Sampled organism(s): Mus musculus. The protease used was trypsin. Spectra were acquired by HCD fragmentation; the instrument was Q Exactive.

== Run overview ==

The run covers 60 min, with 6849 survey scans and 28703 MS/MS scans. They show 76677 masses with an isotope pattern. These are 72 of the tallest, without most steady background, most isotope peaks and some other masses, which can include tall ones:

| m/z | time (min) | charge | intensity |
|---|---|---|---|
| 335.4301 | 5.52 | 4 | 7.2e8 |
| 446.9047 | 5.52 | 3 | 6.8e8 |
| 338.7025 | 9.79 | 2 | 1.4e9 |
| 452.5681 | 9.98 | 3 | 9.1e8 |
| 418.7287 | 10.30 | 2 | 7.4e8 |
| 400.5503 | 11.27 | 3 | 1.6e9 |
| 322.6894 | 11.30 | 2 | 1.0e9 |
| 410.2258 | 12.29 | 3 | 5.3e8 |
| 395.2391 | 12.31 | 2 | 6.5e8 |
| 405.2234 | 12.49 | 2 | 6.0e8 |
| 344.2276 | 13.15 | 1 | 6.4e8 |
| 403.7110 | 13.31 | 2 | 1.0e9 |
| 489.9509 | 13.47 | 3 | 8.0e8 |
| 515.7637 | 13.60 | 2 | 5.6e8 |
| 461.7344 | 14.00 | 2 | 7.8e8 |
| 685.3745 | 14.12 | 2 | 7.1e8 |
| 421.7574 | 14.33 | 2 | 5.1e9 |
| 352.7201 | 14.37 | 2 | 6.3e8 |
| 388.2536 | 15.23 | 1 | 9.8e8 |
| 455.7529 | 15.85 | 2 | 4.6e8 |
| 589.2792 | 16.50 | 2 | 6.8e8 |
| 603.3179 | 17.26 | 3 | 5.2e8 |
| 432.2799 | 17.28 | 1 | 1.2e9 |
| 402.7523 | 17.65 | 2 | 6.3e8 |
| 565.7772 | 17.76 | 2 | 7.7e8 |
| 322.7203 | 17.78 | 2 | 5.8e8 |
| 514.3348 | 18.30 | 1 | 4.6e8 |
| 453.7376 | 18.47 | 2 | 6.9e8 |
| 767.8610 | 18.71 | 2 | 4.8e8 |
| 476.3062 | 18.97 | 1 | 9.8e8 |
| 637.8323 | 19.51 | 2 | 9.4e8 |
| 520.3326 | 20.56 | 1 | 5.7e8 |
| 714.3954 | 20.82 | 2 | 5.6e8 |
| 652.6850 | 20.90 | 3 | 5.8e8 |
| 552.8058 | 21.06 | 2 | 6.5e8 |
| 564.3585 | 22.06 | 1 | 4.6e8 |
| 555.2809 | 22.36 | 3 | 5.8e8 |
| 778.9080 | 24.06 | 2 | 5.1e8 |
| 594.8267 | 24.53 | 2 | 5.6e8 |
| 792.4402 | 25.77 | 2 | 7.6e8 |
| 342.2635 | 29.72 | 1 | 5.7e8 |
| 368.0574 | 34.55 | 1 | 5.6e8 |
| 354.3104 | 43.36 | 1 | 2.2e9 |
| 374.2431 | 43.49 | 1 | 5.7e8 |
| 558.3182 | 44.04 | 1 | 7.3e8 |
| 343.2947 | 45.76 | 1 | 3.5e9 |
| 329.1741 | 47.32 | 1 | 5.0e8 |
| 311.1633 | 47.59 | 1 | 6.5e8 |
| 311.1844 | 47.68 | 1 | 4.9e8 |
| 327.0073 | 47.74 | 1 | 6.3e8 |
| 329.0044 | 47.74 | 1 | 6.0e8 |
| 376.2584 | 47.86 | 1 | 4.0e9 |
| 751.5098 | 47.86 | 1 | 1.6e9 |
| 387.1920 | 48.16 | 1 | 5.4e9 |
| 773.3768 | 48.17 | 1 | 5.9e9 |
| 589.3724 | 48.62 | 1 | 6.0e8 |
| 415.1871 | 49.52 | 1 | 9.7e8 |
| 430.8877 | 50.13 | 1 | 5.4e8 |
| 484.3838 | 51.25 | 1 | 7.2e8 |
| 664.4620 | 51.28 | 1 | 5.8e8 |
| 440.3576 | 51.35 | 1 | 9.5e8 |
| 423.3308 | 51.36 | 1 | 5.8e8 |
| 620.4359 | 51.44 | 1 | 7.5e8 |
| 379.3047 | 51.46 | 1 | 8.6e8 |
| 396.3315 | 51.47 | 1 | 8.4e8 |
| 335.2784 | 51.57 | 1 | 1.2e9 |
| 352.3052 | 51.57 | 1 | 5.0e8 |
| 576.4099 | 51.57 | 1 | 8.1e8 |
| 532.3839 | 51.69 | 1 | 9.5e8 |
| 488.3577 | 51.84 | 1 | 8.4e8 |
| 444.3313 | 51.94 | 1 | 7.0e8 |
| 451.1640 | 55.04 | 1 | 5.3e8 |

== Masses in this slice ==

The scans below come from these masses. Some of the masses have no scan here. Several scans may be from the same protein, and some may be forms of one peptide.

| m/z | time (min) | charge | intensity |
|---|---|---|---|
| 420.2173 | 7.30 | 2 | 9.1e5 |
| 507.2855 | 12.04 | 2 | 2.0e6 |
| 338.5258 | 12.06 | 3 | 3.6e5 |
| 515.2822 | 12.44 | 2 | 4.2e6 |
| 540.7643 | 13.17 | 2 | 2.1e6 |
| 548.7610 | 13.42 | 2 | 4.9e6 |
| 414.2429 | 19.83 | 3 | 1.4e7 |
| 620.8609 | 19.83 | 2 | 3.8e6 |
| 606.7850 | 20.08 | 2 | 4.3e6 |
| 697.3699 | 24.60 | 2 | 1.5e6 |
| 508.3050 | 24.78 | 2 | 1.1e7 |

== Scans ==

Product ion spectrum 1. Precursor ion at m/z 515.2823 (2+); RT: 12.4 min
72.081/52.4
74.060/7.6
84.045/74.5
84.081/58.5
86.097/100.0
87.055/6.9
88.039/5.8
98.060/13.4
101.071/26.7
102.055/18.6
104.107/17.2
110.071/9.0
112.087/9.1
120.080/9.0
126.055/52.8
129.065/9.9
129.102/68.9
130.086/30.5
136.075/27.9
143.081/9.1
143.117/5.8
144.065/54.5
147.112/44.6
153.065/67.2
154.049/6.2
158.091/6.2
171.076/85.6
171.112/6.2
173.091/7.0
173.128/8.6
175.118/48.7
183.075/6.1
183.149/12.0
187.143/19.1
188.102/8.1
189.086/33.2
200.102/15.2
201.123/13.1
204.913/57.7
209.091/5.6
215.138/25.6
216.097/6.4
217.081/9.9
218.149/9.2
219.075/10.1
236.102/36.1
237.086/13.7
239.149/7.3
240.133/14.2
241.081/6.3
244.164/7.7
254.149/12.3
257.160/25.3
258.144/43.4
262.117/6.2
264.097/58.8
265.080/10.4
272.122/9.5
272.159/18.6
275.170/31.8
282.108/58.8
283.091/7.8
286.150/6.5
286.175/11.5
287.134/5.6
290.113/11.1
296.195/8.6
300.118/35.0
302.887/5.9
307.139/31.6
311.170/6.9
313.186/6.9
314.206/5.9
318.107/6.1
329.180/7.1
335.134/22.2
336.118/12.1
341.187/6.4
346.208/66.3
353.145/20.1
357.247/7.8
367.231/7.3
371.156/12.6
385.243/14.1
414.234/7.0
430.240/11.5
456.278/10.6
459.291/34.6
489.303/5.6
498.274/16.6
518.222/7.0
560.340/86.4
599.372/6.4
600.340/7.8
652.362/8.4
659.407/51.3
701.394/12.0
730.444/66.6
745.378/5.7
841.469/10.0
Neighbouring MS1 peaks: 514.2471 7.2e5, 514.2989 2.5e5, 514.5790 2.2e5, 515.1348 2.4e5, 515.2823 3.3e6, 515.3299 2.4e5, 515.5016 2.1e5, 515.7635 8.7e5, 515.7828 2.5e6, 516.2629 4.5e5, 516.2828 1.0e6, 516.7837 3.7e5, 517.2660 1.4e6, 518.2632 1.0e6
Candidates:
#1 (+42.01)-EQAVTLAQK (moderate)
Marked peaks: {"86.097": "imm. L/I", "560.340": "y5", "84.045": "imm. E-H2O", "129.102": "y1-H2O", "730.444": "y7", "346.208": "y3", "282.108": "b2-H2O", "84.081": "imm. K-NH3", "144.065": "a1", "72.081": "imm. V", "659.407": "y6", "147.112": "y1", "258.144": "y2-NH3", "300.118": "b2", "459.291": "y4", "275.170": "y2", "130.086": "y1-NH3", "101.071": "imm. Q", "257.160": "y2-H2O", "353.145": "b3-H2O", "102.055": "imm. E", "272.159": "y5-NH3++", "385.243": "internal AVTL", "371.156": "b3", "286.175": "internal TLA", "841.469": "y8-NH3", "272.122": "a2", "296.195": "internal VTL-H2O", "283.091": "b2-NH3", "74.060": "imm. T", "329.180": "y3-NH3", "414.234": "internal TLAQ", "313.186": "internal LAQ", "314.206": "internal VTL"}

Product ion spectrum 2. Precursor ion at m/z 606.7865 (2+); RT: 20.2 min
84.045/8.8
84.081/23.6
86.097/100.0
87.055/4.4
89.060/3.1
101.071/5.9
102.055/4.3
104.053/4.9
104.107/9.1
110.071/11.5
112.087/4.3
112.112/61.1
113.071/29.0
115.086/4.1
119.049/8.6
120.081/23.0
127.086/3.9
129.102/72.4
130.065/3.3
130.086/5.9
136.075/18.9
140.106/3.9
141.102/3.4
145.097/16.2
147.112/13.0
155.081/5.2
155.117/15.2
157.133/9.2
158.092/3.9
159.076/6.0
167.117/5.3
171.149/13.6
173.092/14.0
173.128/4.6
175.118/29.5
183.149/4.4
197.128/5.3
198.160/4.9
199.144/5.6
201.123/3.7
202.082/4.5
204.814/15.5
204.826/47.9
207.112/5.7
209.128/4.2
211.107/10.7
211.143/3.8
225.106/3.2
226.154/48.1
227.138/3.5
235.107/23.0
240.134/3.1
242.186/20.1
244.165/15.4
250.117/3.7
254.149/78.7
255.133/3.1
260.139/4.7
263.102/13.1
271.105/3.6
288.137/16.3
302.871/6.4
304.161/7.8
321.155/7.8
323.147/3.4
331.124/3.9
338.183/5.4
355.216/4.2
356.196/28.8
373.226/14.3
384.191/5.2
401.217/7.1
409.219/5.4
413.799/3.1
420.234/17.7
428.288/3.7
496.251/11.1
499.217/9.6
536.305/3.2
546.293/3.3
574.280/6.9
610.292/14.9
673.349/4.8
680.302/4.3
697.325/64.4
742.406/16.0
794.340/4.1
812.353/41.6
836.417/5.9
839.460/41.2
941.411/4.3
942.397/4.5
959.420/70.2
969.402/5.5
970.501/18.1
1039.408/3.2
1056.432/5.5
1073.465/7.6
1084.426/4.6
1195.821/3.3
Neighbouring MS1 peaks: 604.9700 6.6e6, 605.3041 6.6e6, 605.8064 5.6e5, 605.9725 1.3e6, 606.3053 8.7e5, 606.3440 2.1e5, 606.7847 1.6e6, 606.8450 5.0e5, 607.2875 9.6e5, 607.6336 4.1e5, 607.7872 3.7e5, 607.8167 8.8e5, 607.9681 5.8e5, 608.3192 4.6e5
Candidates:
#1 (+26.02)-INFDSNSAYR (moderate)
Marked peaks: {"86.097": "imm. L/I", "254.149": "b2", "959.420": "y8", "697.325": "y6", "112.112": "a1", "226.154": "a2", "812.353": "y7", "175.118": "y1", "120.081": "imm. F", "235.107": "internal AY", "136.075": "imm. Y", "610.292": "y5", "373.226": "a3", "263.102": "internal FD", "496.251": "y4", "499.217": "b4-NH3", "321.155": "y2-NH3", "1073.465": "y9", "401.217": "b3", "159.076": "internal SA", "207.112": "internal AY-CO", "1056.432": "y9-NH3", "409.219": "y3", "338.183": "y2", "384.191": "b3-NH3", "202.082": "internal SN", "942.397": "y8-NH3", "87.055": "imm. N", "112.087": "imm. R-NH3", "941.411": "y8-H2O", "680.302": "y6-NH3", "794.340": "y7-H2O", "140.106": "b1", "158.092": "y1-NH3"}

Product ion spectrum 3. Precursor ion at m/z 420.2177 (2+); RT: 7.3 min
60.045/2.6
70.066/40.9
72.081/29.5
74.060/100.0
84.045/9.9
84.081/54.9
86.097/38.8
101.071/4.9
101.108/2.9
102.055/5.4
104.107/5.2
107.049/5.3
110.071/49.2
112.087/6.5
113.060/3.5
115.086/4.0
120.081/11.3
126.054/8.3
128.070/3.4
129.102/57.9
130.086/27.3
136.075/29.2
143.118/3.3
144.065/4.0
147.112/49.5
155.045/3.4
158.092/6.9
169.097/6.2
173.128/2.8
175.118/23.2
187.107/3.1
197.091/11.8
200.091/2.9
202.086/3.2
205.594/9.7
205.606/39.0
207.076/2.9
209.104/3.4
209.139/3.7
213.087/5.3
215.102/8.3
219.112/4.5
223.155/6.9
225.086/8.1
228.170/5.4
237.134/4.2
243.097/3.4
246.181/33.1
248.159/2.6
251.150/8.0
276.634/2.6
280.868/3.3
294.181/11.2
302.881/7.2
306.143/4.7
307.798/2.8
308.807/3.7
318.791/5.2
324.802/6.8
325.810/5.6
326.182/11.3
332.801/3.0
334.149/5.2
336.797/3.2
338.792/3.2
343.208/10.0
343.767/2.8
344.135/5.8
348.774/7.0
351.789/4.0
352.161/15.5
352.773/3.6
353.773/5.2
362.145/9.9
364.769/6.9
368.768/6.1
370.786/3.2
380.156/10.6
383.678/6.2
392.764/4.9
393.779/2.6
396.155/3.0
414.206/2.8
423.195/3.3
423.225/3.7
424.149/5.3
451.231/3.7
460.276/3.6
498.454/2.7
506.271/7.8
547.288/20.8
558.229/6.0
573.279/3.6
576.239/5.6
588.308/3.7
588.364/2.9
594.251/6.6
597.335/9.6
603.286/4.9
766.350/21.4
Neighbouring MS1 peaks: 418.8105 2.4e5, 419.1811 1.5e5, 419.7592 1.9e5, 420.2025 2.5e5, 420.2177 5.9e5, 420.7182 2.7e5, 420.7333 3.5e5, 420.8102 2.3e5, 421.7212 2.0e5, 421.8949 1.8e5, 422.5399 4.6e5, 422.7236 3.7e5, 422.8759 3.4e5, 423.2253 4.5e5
Candidates:
#1 (+42.01)-EAHVDVK (moderate)
Marked peaks: {"129.102": "y1-H2O", "84.081": "imm. K-NH3", "147.112": "y1", "110.071": "imm. H", "246.181": "y2", "72.081": "imm. V", "130.086": "y1-NH3", "352.161": "a3", "380.156": "b3", "84.045": "imm. E-H2O", "362.145": "b3-H2O", "597.335": "y5", "215.102": "a2", "225.086": "b2-H2O", "594.251": "b5", "576.239": "b5-H2O", "102.055": "imm. E", "228.170": "y2-H2O", "144.065": "a1", "451.231": "internal HVDV", "460.276": "y4", "243.097": "b2", "423.195": "internal AHVD", "101.108": "imm. K"}

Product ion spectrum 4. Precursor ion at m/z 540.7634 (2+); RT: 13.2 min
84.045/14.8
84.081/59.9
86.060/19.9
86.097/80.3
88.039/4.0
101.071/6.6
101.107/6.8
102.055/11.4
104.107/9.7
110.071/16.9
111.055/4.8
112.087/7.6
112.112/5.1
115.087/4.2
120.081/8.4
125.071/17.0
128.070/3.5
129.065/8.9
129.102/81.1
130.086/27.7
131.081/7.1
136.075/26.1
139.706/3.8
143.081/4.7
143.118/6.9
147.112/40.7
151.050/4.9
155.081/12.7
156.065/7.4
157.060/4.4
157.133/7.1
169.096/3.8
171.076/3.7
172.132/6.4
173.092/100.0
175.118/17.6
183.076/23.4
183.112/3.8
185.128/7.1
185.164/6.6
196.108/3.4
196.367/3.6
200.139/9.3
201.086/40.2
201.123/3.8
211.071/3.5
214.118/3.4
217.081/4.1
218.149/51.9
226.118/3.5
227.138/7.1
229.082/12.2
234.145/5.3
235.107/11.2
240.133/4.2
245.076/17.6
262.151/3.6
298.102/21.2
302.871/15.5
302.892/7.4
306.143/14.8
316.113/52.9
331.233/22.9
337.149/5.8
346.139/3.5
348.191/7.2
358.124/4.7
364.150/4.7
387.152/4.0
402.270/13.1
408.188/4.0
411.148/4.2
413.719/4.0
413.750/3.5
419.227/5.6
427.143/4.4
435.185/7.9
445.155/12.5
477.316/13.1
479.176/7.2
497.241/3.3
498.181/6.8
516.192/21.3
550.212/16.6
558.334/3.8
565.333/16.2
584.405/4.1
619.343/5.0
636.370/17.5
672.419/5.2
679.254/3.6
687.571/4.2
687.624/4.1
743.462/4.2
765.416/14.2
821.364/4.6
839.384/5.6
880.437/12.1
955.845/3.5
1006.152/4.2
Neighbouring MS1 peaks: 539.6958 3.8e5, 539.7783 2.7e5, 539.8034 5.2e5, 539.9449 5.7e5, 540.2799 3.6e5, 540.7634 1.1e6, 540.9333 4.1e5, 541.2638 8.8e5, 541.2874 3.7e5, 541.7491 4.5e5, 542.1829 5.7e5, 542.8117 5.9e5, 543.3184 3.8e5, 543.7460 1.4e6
Candidates:
#1 (+26.02)-SSDEAYAIAK (high)
Marked peaks: {"173.092": "a2", "129.102": "y1-H2O", "86.097": "imm. L/I", "84.081": "imm. K-NH3", "316.113": "b3", "218.149": "y2", "147.112": "y1", "201.086": "b2", "130.086": "y1-NH3", "136.075": "imm. Y", "183.076": "b2-H2O", "331.233": "y3", "516.192": "b5", "298.102": "b3-H2O", "86.060": "a1", "245.076": "internal DE", "636.370": "y6", "565.333": "y5", "306.143": "internal AYA", "84.045": "imm. E-H2O", "765.416": "y7", "402.270": "y4", "445.155": "b4", "880.437": "y8", "102.055": "imm. E", "235.107": "internal AY", "200.139": "y2-H2O", "435.185": "internal EAYA", "348.191": "internal YAI", "479.176": "internal DEAY", "157.133": "internal AI-CO", "185.128": "internal AI", "101.107": "imm. K", "498.181": "b5-H2O", "419.227": "internal AYAI", "619.343": "y6-NH3", "364.150": "internal EAY", "427.143": "b4-H2O", "217.081": "internal DE-CO", "88.039": "imm. D", "201.123": "y2-NH3", "679.254": "b6", "346.139": "internal EAY-H2O"}

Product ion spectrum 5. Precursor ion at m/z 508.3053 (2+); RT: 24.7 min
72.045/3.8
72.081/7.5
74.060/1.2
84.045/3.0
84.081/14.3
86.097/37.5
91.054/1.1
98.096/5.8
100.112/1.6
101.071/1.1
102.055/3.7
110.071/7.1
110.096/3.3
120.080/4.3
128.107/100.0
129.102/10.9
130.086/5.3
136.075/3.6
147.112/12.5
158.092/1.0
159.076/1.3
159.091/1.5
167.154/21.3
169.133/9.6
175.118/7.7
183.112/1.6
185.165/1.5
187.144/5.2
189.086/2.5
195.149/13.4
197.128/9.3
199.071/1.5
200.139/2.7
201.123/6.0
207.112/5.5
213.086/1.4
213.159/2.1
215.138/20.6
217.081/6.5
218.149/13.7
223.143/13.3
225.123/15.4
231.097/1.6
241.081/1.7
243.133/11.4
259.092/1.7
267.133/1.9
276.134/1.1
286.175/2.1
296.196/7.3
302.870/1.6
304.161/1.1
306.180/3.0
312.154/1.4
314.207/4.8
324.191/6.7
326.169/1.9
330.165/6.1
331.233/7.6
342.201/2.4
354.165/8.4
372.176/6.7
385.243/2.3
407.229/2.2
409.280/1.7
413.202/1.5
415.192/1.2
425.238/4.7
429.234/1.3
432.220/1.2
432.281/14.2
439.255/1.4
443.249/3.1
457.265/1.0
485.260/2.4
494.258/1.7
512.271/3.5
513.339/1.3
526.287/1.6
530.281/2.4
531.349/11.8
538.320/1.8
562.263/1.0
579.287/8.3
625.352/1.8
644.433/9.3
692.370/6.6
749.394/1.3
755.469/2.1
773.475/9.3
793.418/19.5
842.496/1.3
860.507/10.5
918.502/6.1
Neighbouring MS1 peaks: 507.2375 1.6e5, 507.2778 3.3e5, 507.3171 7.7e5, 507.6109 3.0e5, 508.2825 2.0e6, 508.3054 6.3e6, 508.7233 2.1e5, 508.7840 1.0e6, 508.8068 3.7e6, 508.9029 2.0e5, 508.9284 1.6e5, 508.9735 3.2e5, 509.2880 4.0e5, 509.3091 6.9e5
Candidates:
#1 (+42.01)-LSEIVTLAK (high)
Marked peaks: {"128.107": "a1", "86.097": "imm. L/I", "215.138": "a2", "225.123": "b2-H2O", "84.081": "imm. K-NH3", "432.281": "y4", "218.149": "y2", "147.112": "y1", "531.349": "y5", "243.133": "b2", "129.102": "y1-H2O", "860.507": "y8", "773.475": "y7", "644.433": "y6", "354.165": "b3-H2O", "331.233": "y3", "72.081": "imm. V", "324.191": "internal EIV-H2O", "372.176": "b3", "217.081": "internal SE", "330.165": "internal SEI", "201.123": "y2-NH3", "130.086": "y1-NH3", "314.207": "y3-NH3", "102.055": "imm. E", "443.249": "internal EIVT", "84.045": "imm. E-H2O", "200.139": "y2-H2O", "189.086": "internal SE-CO", "485.260": "b4", "342.201": "internal EIV", "385.243": "internal VTLA", "755.469": "y7-H2O", "213.159": "internal IV", "286.175": "internal TLA", "185.165": "internal IV-CO", "199.071": "internal SE-H2O", "312.154": "internal SEI-H2O", "842.496": "y8-H2O", "429.234": "internal SEIV", "513.339": "y5-H2O", "74.060": "imm. T", "457.265": "a4"}

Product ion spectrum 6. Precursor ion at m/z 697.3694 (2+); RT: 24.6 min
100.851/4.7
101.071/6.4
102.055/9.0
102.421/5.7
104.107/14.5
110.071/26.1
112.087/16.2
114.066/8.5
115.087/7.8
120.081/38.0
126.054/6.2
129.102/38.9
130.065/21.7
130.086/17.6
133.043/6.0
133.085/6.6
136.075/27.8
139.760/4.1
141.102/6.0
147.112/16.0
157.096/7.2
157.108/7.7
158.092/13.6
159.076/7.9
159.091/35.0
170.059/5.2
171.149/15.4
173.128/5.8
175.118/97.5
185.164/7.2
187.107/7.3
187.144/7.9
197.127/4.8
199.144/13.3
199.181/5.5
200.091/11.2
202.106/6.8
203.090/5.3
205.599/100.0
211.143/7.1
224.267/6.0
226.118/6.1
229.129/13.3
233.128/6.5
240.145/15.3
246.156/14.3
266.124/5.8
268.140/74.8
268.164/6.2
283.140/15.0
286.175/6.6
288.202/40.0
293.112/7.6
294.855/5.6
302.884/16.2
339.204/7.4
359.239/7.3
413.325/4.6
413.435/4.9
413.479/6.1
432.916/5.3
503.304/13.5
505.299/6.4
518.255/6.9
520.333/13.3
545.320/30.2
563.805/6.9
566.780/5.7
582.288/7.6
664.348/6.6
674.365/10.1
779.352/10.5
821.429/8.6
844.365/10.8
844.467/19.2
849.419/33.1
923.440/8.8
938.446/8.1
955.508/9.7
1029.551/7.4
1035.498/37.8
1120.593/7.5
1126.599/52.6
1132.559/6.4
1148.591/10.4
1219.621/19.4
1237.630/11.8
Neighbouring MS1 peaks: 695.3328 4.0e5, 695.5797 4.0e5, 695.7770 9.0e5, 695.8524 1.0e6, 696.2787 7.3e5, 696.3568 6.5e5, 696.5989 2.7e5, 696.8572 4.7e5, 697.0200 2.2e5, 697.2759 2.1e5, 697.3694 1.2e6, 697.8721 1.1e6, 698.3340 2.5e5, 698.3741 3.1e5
Candidates:
#1 (-17.03)-QRPGQGLEWIAR (very high)
Marked peaks: {"175.118": "y1", "268.140": "b2", "1126.599": "y10", "1035.498": "b9", "159.091": "imm. W", "849.419": "b8", "545.320": "y4", "1219.621": "b11", "844.467": "y7", "112.087": "imm. R-NH3", "240.145": "a2", "283.140": "internal PGQ", "246.156": "y2", "158.092": "y1-NH3", "229.129": "y2-NH3", "1148.591": "b10", "674.365": "y5", "955.508": "y8-NH3", "102.055": "imm. E", "821.429": "a8", "157.108": "y1-H2O", "582.288": "internal PGQGLE", "1120.593": "a10", "1029.551": "y9", "359.239": "y3", "518.255": "b9++", "563.805": "y10++", "101.071": "imm. Q"}

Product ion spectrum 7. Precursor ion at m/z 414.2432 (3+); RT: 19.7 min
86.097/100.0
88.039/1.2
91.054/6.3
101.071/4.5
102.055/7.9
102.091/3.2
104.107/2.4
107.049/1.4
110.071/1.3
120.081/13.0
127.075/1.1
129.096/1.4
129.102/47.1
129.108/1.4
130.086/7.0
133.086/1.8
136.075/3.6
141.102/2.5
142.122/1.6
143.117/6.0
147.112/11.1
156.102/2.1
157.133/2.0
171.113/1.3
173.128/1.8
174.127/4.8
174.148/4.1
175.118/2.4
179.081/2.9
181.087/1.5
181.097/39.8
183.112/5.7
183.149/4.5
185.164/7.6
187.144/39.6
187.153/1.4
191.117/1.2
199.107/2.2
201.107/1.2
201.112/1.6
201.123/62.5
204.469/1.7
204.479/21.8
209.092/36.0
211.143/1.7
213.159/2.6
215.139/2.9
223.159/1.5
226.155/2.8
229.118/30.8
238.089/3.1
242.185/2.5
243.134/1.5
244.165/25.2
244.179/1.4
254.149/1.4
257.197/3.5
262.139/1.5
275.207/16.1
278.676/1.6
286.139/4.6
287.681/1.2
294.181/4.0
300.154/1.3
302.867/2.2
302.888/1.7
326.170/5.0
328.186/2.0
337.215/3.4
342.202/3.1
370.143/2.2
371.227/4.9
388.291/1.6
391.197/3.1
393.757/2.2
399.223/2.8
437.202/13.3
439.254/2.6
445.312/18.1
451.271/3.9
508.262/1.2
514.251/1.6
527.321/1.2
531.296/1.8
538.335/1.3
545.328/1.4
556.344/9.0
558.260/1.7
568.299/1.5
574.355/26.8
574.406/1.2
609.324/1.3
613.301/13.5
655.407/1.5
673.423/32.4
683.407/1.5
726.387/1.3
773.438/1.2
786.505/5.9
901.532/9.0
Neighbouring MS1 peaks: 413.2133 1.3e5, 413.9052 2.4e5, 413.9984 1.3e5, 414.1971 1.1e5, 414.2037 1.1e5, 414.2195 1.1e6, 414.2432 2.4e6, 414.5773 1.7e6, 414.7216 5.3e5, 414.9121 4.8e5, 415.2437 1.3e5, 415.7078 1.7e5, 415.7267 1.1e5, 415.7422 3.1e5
Candidates:
#1 EPIDIVEGIKK (very high)
Marked peaks: {"86.097": "imm. L/I", "201.123": "internal ID-CO", "129.102": "y1-H2O", "209.092": "b2-H2O", "673.423": "y6", "229.118": "internal ID", "574.355": "y5", "445.312": "y4", "275.207": "y2", "437.202": "b4-H2O", "147.112": "y1", "556.344": "y10++", "901.532": "y8", "102.055": "a1", "185.164": "internal IV-CO", "130.086": "y1-NH3", "143.117": "internal GI-CO", "786.505": "y7", "326.170": "internal PID", "371.227": "y10+++", "286.139": "internal VEG", "183.149": "internal PI-CO", "451.271": "y8++", "257.197": "y2-H2O", "337.215": "y6++", "342.202": "internal IDI", "399.223": "internal IVEG", "213.159": "internal IV", "439.254": "internal PIDI", "242.185": "internal IK", "393.757": "y7++", "199.107": "a2", "328.186": "internal DIV", "211.143": "internal PI", "278.676": "y5-H2O++", "388.291": "y3", "223.159": "y4++", "655.407": "y6-H2O", "568.299": "b5", "300.154": "internal EGI", "171.113": "internal GI", "88.039": "imm. D", "287.681": "y5++"}

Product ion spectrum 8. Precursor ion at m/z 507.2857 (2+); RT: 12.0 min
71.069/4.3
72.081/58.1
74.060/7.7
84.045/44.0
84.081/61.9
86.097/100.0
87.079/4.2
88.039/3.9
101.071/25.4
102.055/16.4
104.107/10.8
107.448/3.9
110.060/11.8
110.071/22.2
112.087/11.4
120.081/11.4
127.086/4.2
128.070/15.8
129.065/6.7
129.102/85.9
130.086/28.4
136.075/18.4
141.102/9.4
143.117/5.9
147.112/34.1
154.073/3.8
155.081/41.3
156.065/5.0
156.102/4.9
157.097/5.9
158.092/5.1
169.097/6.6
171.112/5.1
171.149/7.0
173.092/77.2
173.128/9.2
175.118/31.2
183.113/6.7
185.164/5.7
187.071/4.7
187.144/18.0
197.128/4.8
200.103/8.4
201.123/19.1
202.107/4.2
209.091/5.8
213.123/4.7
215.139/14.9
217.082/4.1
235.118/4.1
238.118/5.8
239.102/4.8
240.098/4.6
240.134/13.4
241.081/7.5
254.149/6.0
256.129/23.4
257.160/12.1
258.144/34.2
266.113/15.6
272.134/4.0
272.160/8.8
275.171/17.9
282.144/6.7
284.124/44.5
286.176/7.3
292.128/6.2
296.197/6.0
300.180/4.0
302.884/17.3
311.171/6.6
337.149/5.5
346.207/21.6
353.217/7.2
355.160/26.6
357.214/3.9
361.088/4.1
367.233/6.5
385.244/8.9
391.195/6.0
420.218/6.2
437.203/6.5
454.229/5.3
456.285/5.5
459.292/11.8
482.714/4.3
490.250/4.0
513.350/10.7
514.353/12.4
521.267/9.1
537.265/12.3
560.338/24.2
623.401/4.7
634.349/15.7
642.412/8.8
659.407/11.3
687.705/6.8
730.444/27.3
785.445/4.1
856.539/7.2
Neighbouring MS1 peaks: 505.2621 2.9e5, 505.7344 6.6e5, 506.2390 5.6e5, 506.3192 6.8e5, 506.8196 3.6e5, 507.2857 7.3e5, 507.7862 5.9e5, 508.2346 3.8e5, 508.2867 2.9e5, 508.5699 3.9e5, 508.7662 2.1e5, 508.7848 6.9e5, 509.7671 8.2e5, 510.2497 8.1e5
Candidates:
#1 (+26.02)-EQAVTLAQK (high)
Marked peaks: {"86.097": "imm. L/I", "129.102": "y1-H2O", "84.081": "imm. K-NH3", "72.081": "imm. V", "284.124": "b2", "84.045": "imm. E-H2O", "258.144": "y2-NH3", "147.112": "y1", "130.086": "y1-NH3", "730.444": "y7", "355.160": "b3", "101.071": "imm. Q", "560.338": "y5", "256.129": "a2", "346.207": "y3", "275.171": "y2", "102.055": "imm. E", "128.070": "a1", "266.113": "b2-H2O", "537.265": "b5-H2O", "257.160": "y2-H2O", "459.292": "y4", "659.407": "y6", "385.244": "internal AVTL", "272.160": "y5-NH3++", "74.060": "imm. T", "286.176": "internal TLA", "437.203": "b4-NH3", "337.149": "b3-H2O", "454.229": "b4", "156.065": "b1", "357.214": "y7-NH3++"}

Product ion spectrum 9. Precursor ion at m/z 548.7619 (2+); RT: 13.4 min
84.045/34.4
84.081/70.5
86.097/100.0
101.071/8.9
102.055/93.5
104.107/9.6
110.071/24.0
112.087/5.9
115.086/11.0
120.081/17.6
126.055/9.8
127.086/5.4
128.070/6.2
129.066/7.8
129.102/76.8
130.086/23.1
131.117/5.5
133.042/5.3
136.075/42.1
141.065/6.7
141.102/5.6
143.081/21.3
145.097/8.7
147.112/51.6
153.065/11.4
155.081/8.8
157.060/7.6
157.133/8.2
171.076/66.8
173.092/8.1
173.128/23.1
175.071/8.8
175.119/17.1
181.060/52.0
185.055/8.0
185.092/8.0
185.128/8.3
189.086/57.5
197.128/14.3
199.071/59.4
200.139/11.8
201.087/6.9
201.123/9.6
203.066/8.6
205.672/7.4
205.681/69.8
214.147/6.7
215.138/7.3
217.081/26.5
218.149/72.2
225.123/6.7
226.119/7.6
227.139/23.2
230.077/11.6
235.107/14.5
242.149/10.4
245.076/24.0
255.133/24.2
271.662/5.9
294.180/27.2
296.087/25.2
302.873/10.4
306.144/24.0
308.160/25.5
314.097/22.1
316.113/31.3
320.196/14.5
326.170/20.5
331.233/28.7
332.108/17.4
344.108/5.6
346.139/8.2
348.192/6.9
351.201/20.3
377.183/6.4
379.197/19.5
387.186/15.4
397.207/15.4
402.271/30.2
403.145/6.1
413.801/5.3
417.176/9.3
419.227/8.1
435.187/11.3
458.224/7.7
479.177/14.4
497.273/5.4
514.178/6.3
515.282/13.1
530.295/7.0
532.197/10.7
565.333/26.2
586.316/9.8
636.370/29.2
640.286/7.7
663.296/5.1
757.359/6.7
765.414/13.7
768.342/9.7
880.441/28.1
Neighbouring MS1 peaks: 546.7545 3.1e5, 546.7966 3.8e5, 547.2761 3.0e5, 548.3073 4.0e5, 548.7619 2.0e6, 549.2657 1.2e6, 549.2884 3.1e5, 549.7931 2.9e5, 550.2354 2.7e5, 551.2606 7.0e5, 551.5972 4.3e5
Against scan 4, this peptide measures about 16.00 Da heavier. The peaks in common include that scan's y1, y2, y3, y4, y5, y6, y7 and y8. Shifted by that mass: that scan's b2 to 217.081, b3 to 332.108.
Candidates:
#1 (+42.01)-SSDEAYAIAK (high)
Marked peaks: {"86.097": "imm. L/I", "102.055": "a1", "129.102": "y1-H2O", "218.149": "y2", "84.081": "imm. K-NH3", "199.071": "b2-H2O", "189.086": "a2", "147.112": "y1", "136.075": "imm. Y", "84.045": "imm. E-H2O", "316.113": "internal DEA", "402.271": "y4", "636.370": "y6", "331.233": "y3", "880.441": "y8", "217.081": "b2", "565.333": "y5", "306.144": "internal AYA", "130.086": "y1-NH3", "314.097": "b3-H2O", "332.108": "b3", "479.177": "internal DEAY", "765.414": "y7", "200.139": "y2-H2O", "435.187": "internal EAYA", "201.123": "y2-NH3", "419.227": "internal AYAI", "348.192": "internal YAI", "514.178": "b5-H2O", "403.145": "internal SDEA"}

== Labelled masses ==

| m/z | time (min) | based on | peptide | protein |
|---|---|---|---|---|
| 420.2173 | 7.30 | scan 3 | (+42.01)-EAHVDVK (uncertain) | Sucla2 (or a close relative), if the peptide is right |
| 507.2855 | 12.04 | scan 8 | (+26.02)-EQAVTLAQK | Sucla2 |
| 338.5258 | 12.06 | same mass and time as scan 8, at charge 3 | (+26.02)-EQAVTLAQK | Sucla2 |
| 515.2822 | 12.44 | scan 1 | (+42.01)-EQAVTLAQK (uncertain) | Sucla2, if the peptide is right |
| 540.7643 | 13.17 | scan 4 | (+26.02)-SSDEAYAIAK | Sucla2 |
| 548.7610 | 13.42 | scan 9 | (+42.01)-SSDEAYAIAK | Sucla2 |
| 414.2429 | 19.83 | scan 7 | EPIDIVEGIKK | Sucla2 |
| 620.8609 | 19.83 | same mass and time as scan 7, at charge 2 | EPIDIVEGIKK | Sucla2 |
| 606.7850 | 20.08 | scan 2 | (+26.02)-INFDSNSAYR (uncertain) | Sucla2, if the peptide is right |
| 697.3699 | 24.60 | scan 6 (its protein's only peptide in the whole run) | (-17.03)-QRPGQGLEWIAR | Ighv1-76 (rests on one peptide) |
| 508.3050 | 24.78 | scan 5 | (+42.01)-LSEIVTLAK | Sucla2 |

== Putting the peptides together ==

- Scans 4, 5, 7, 8 and 9: 4 peptides of Succinate--CoA ligase [ADP-forming] subunit beta, mitochondrial (Sucla2, Q9Z2I9). These scans cover residues 79-88, 206-225 and 443-451 of its 463 residues. Scans 1, 2 and 3 may belong here too.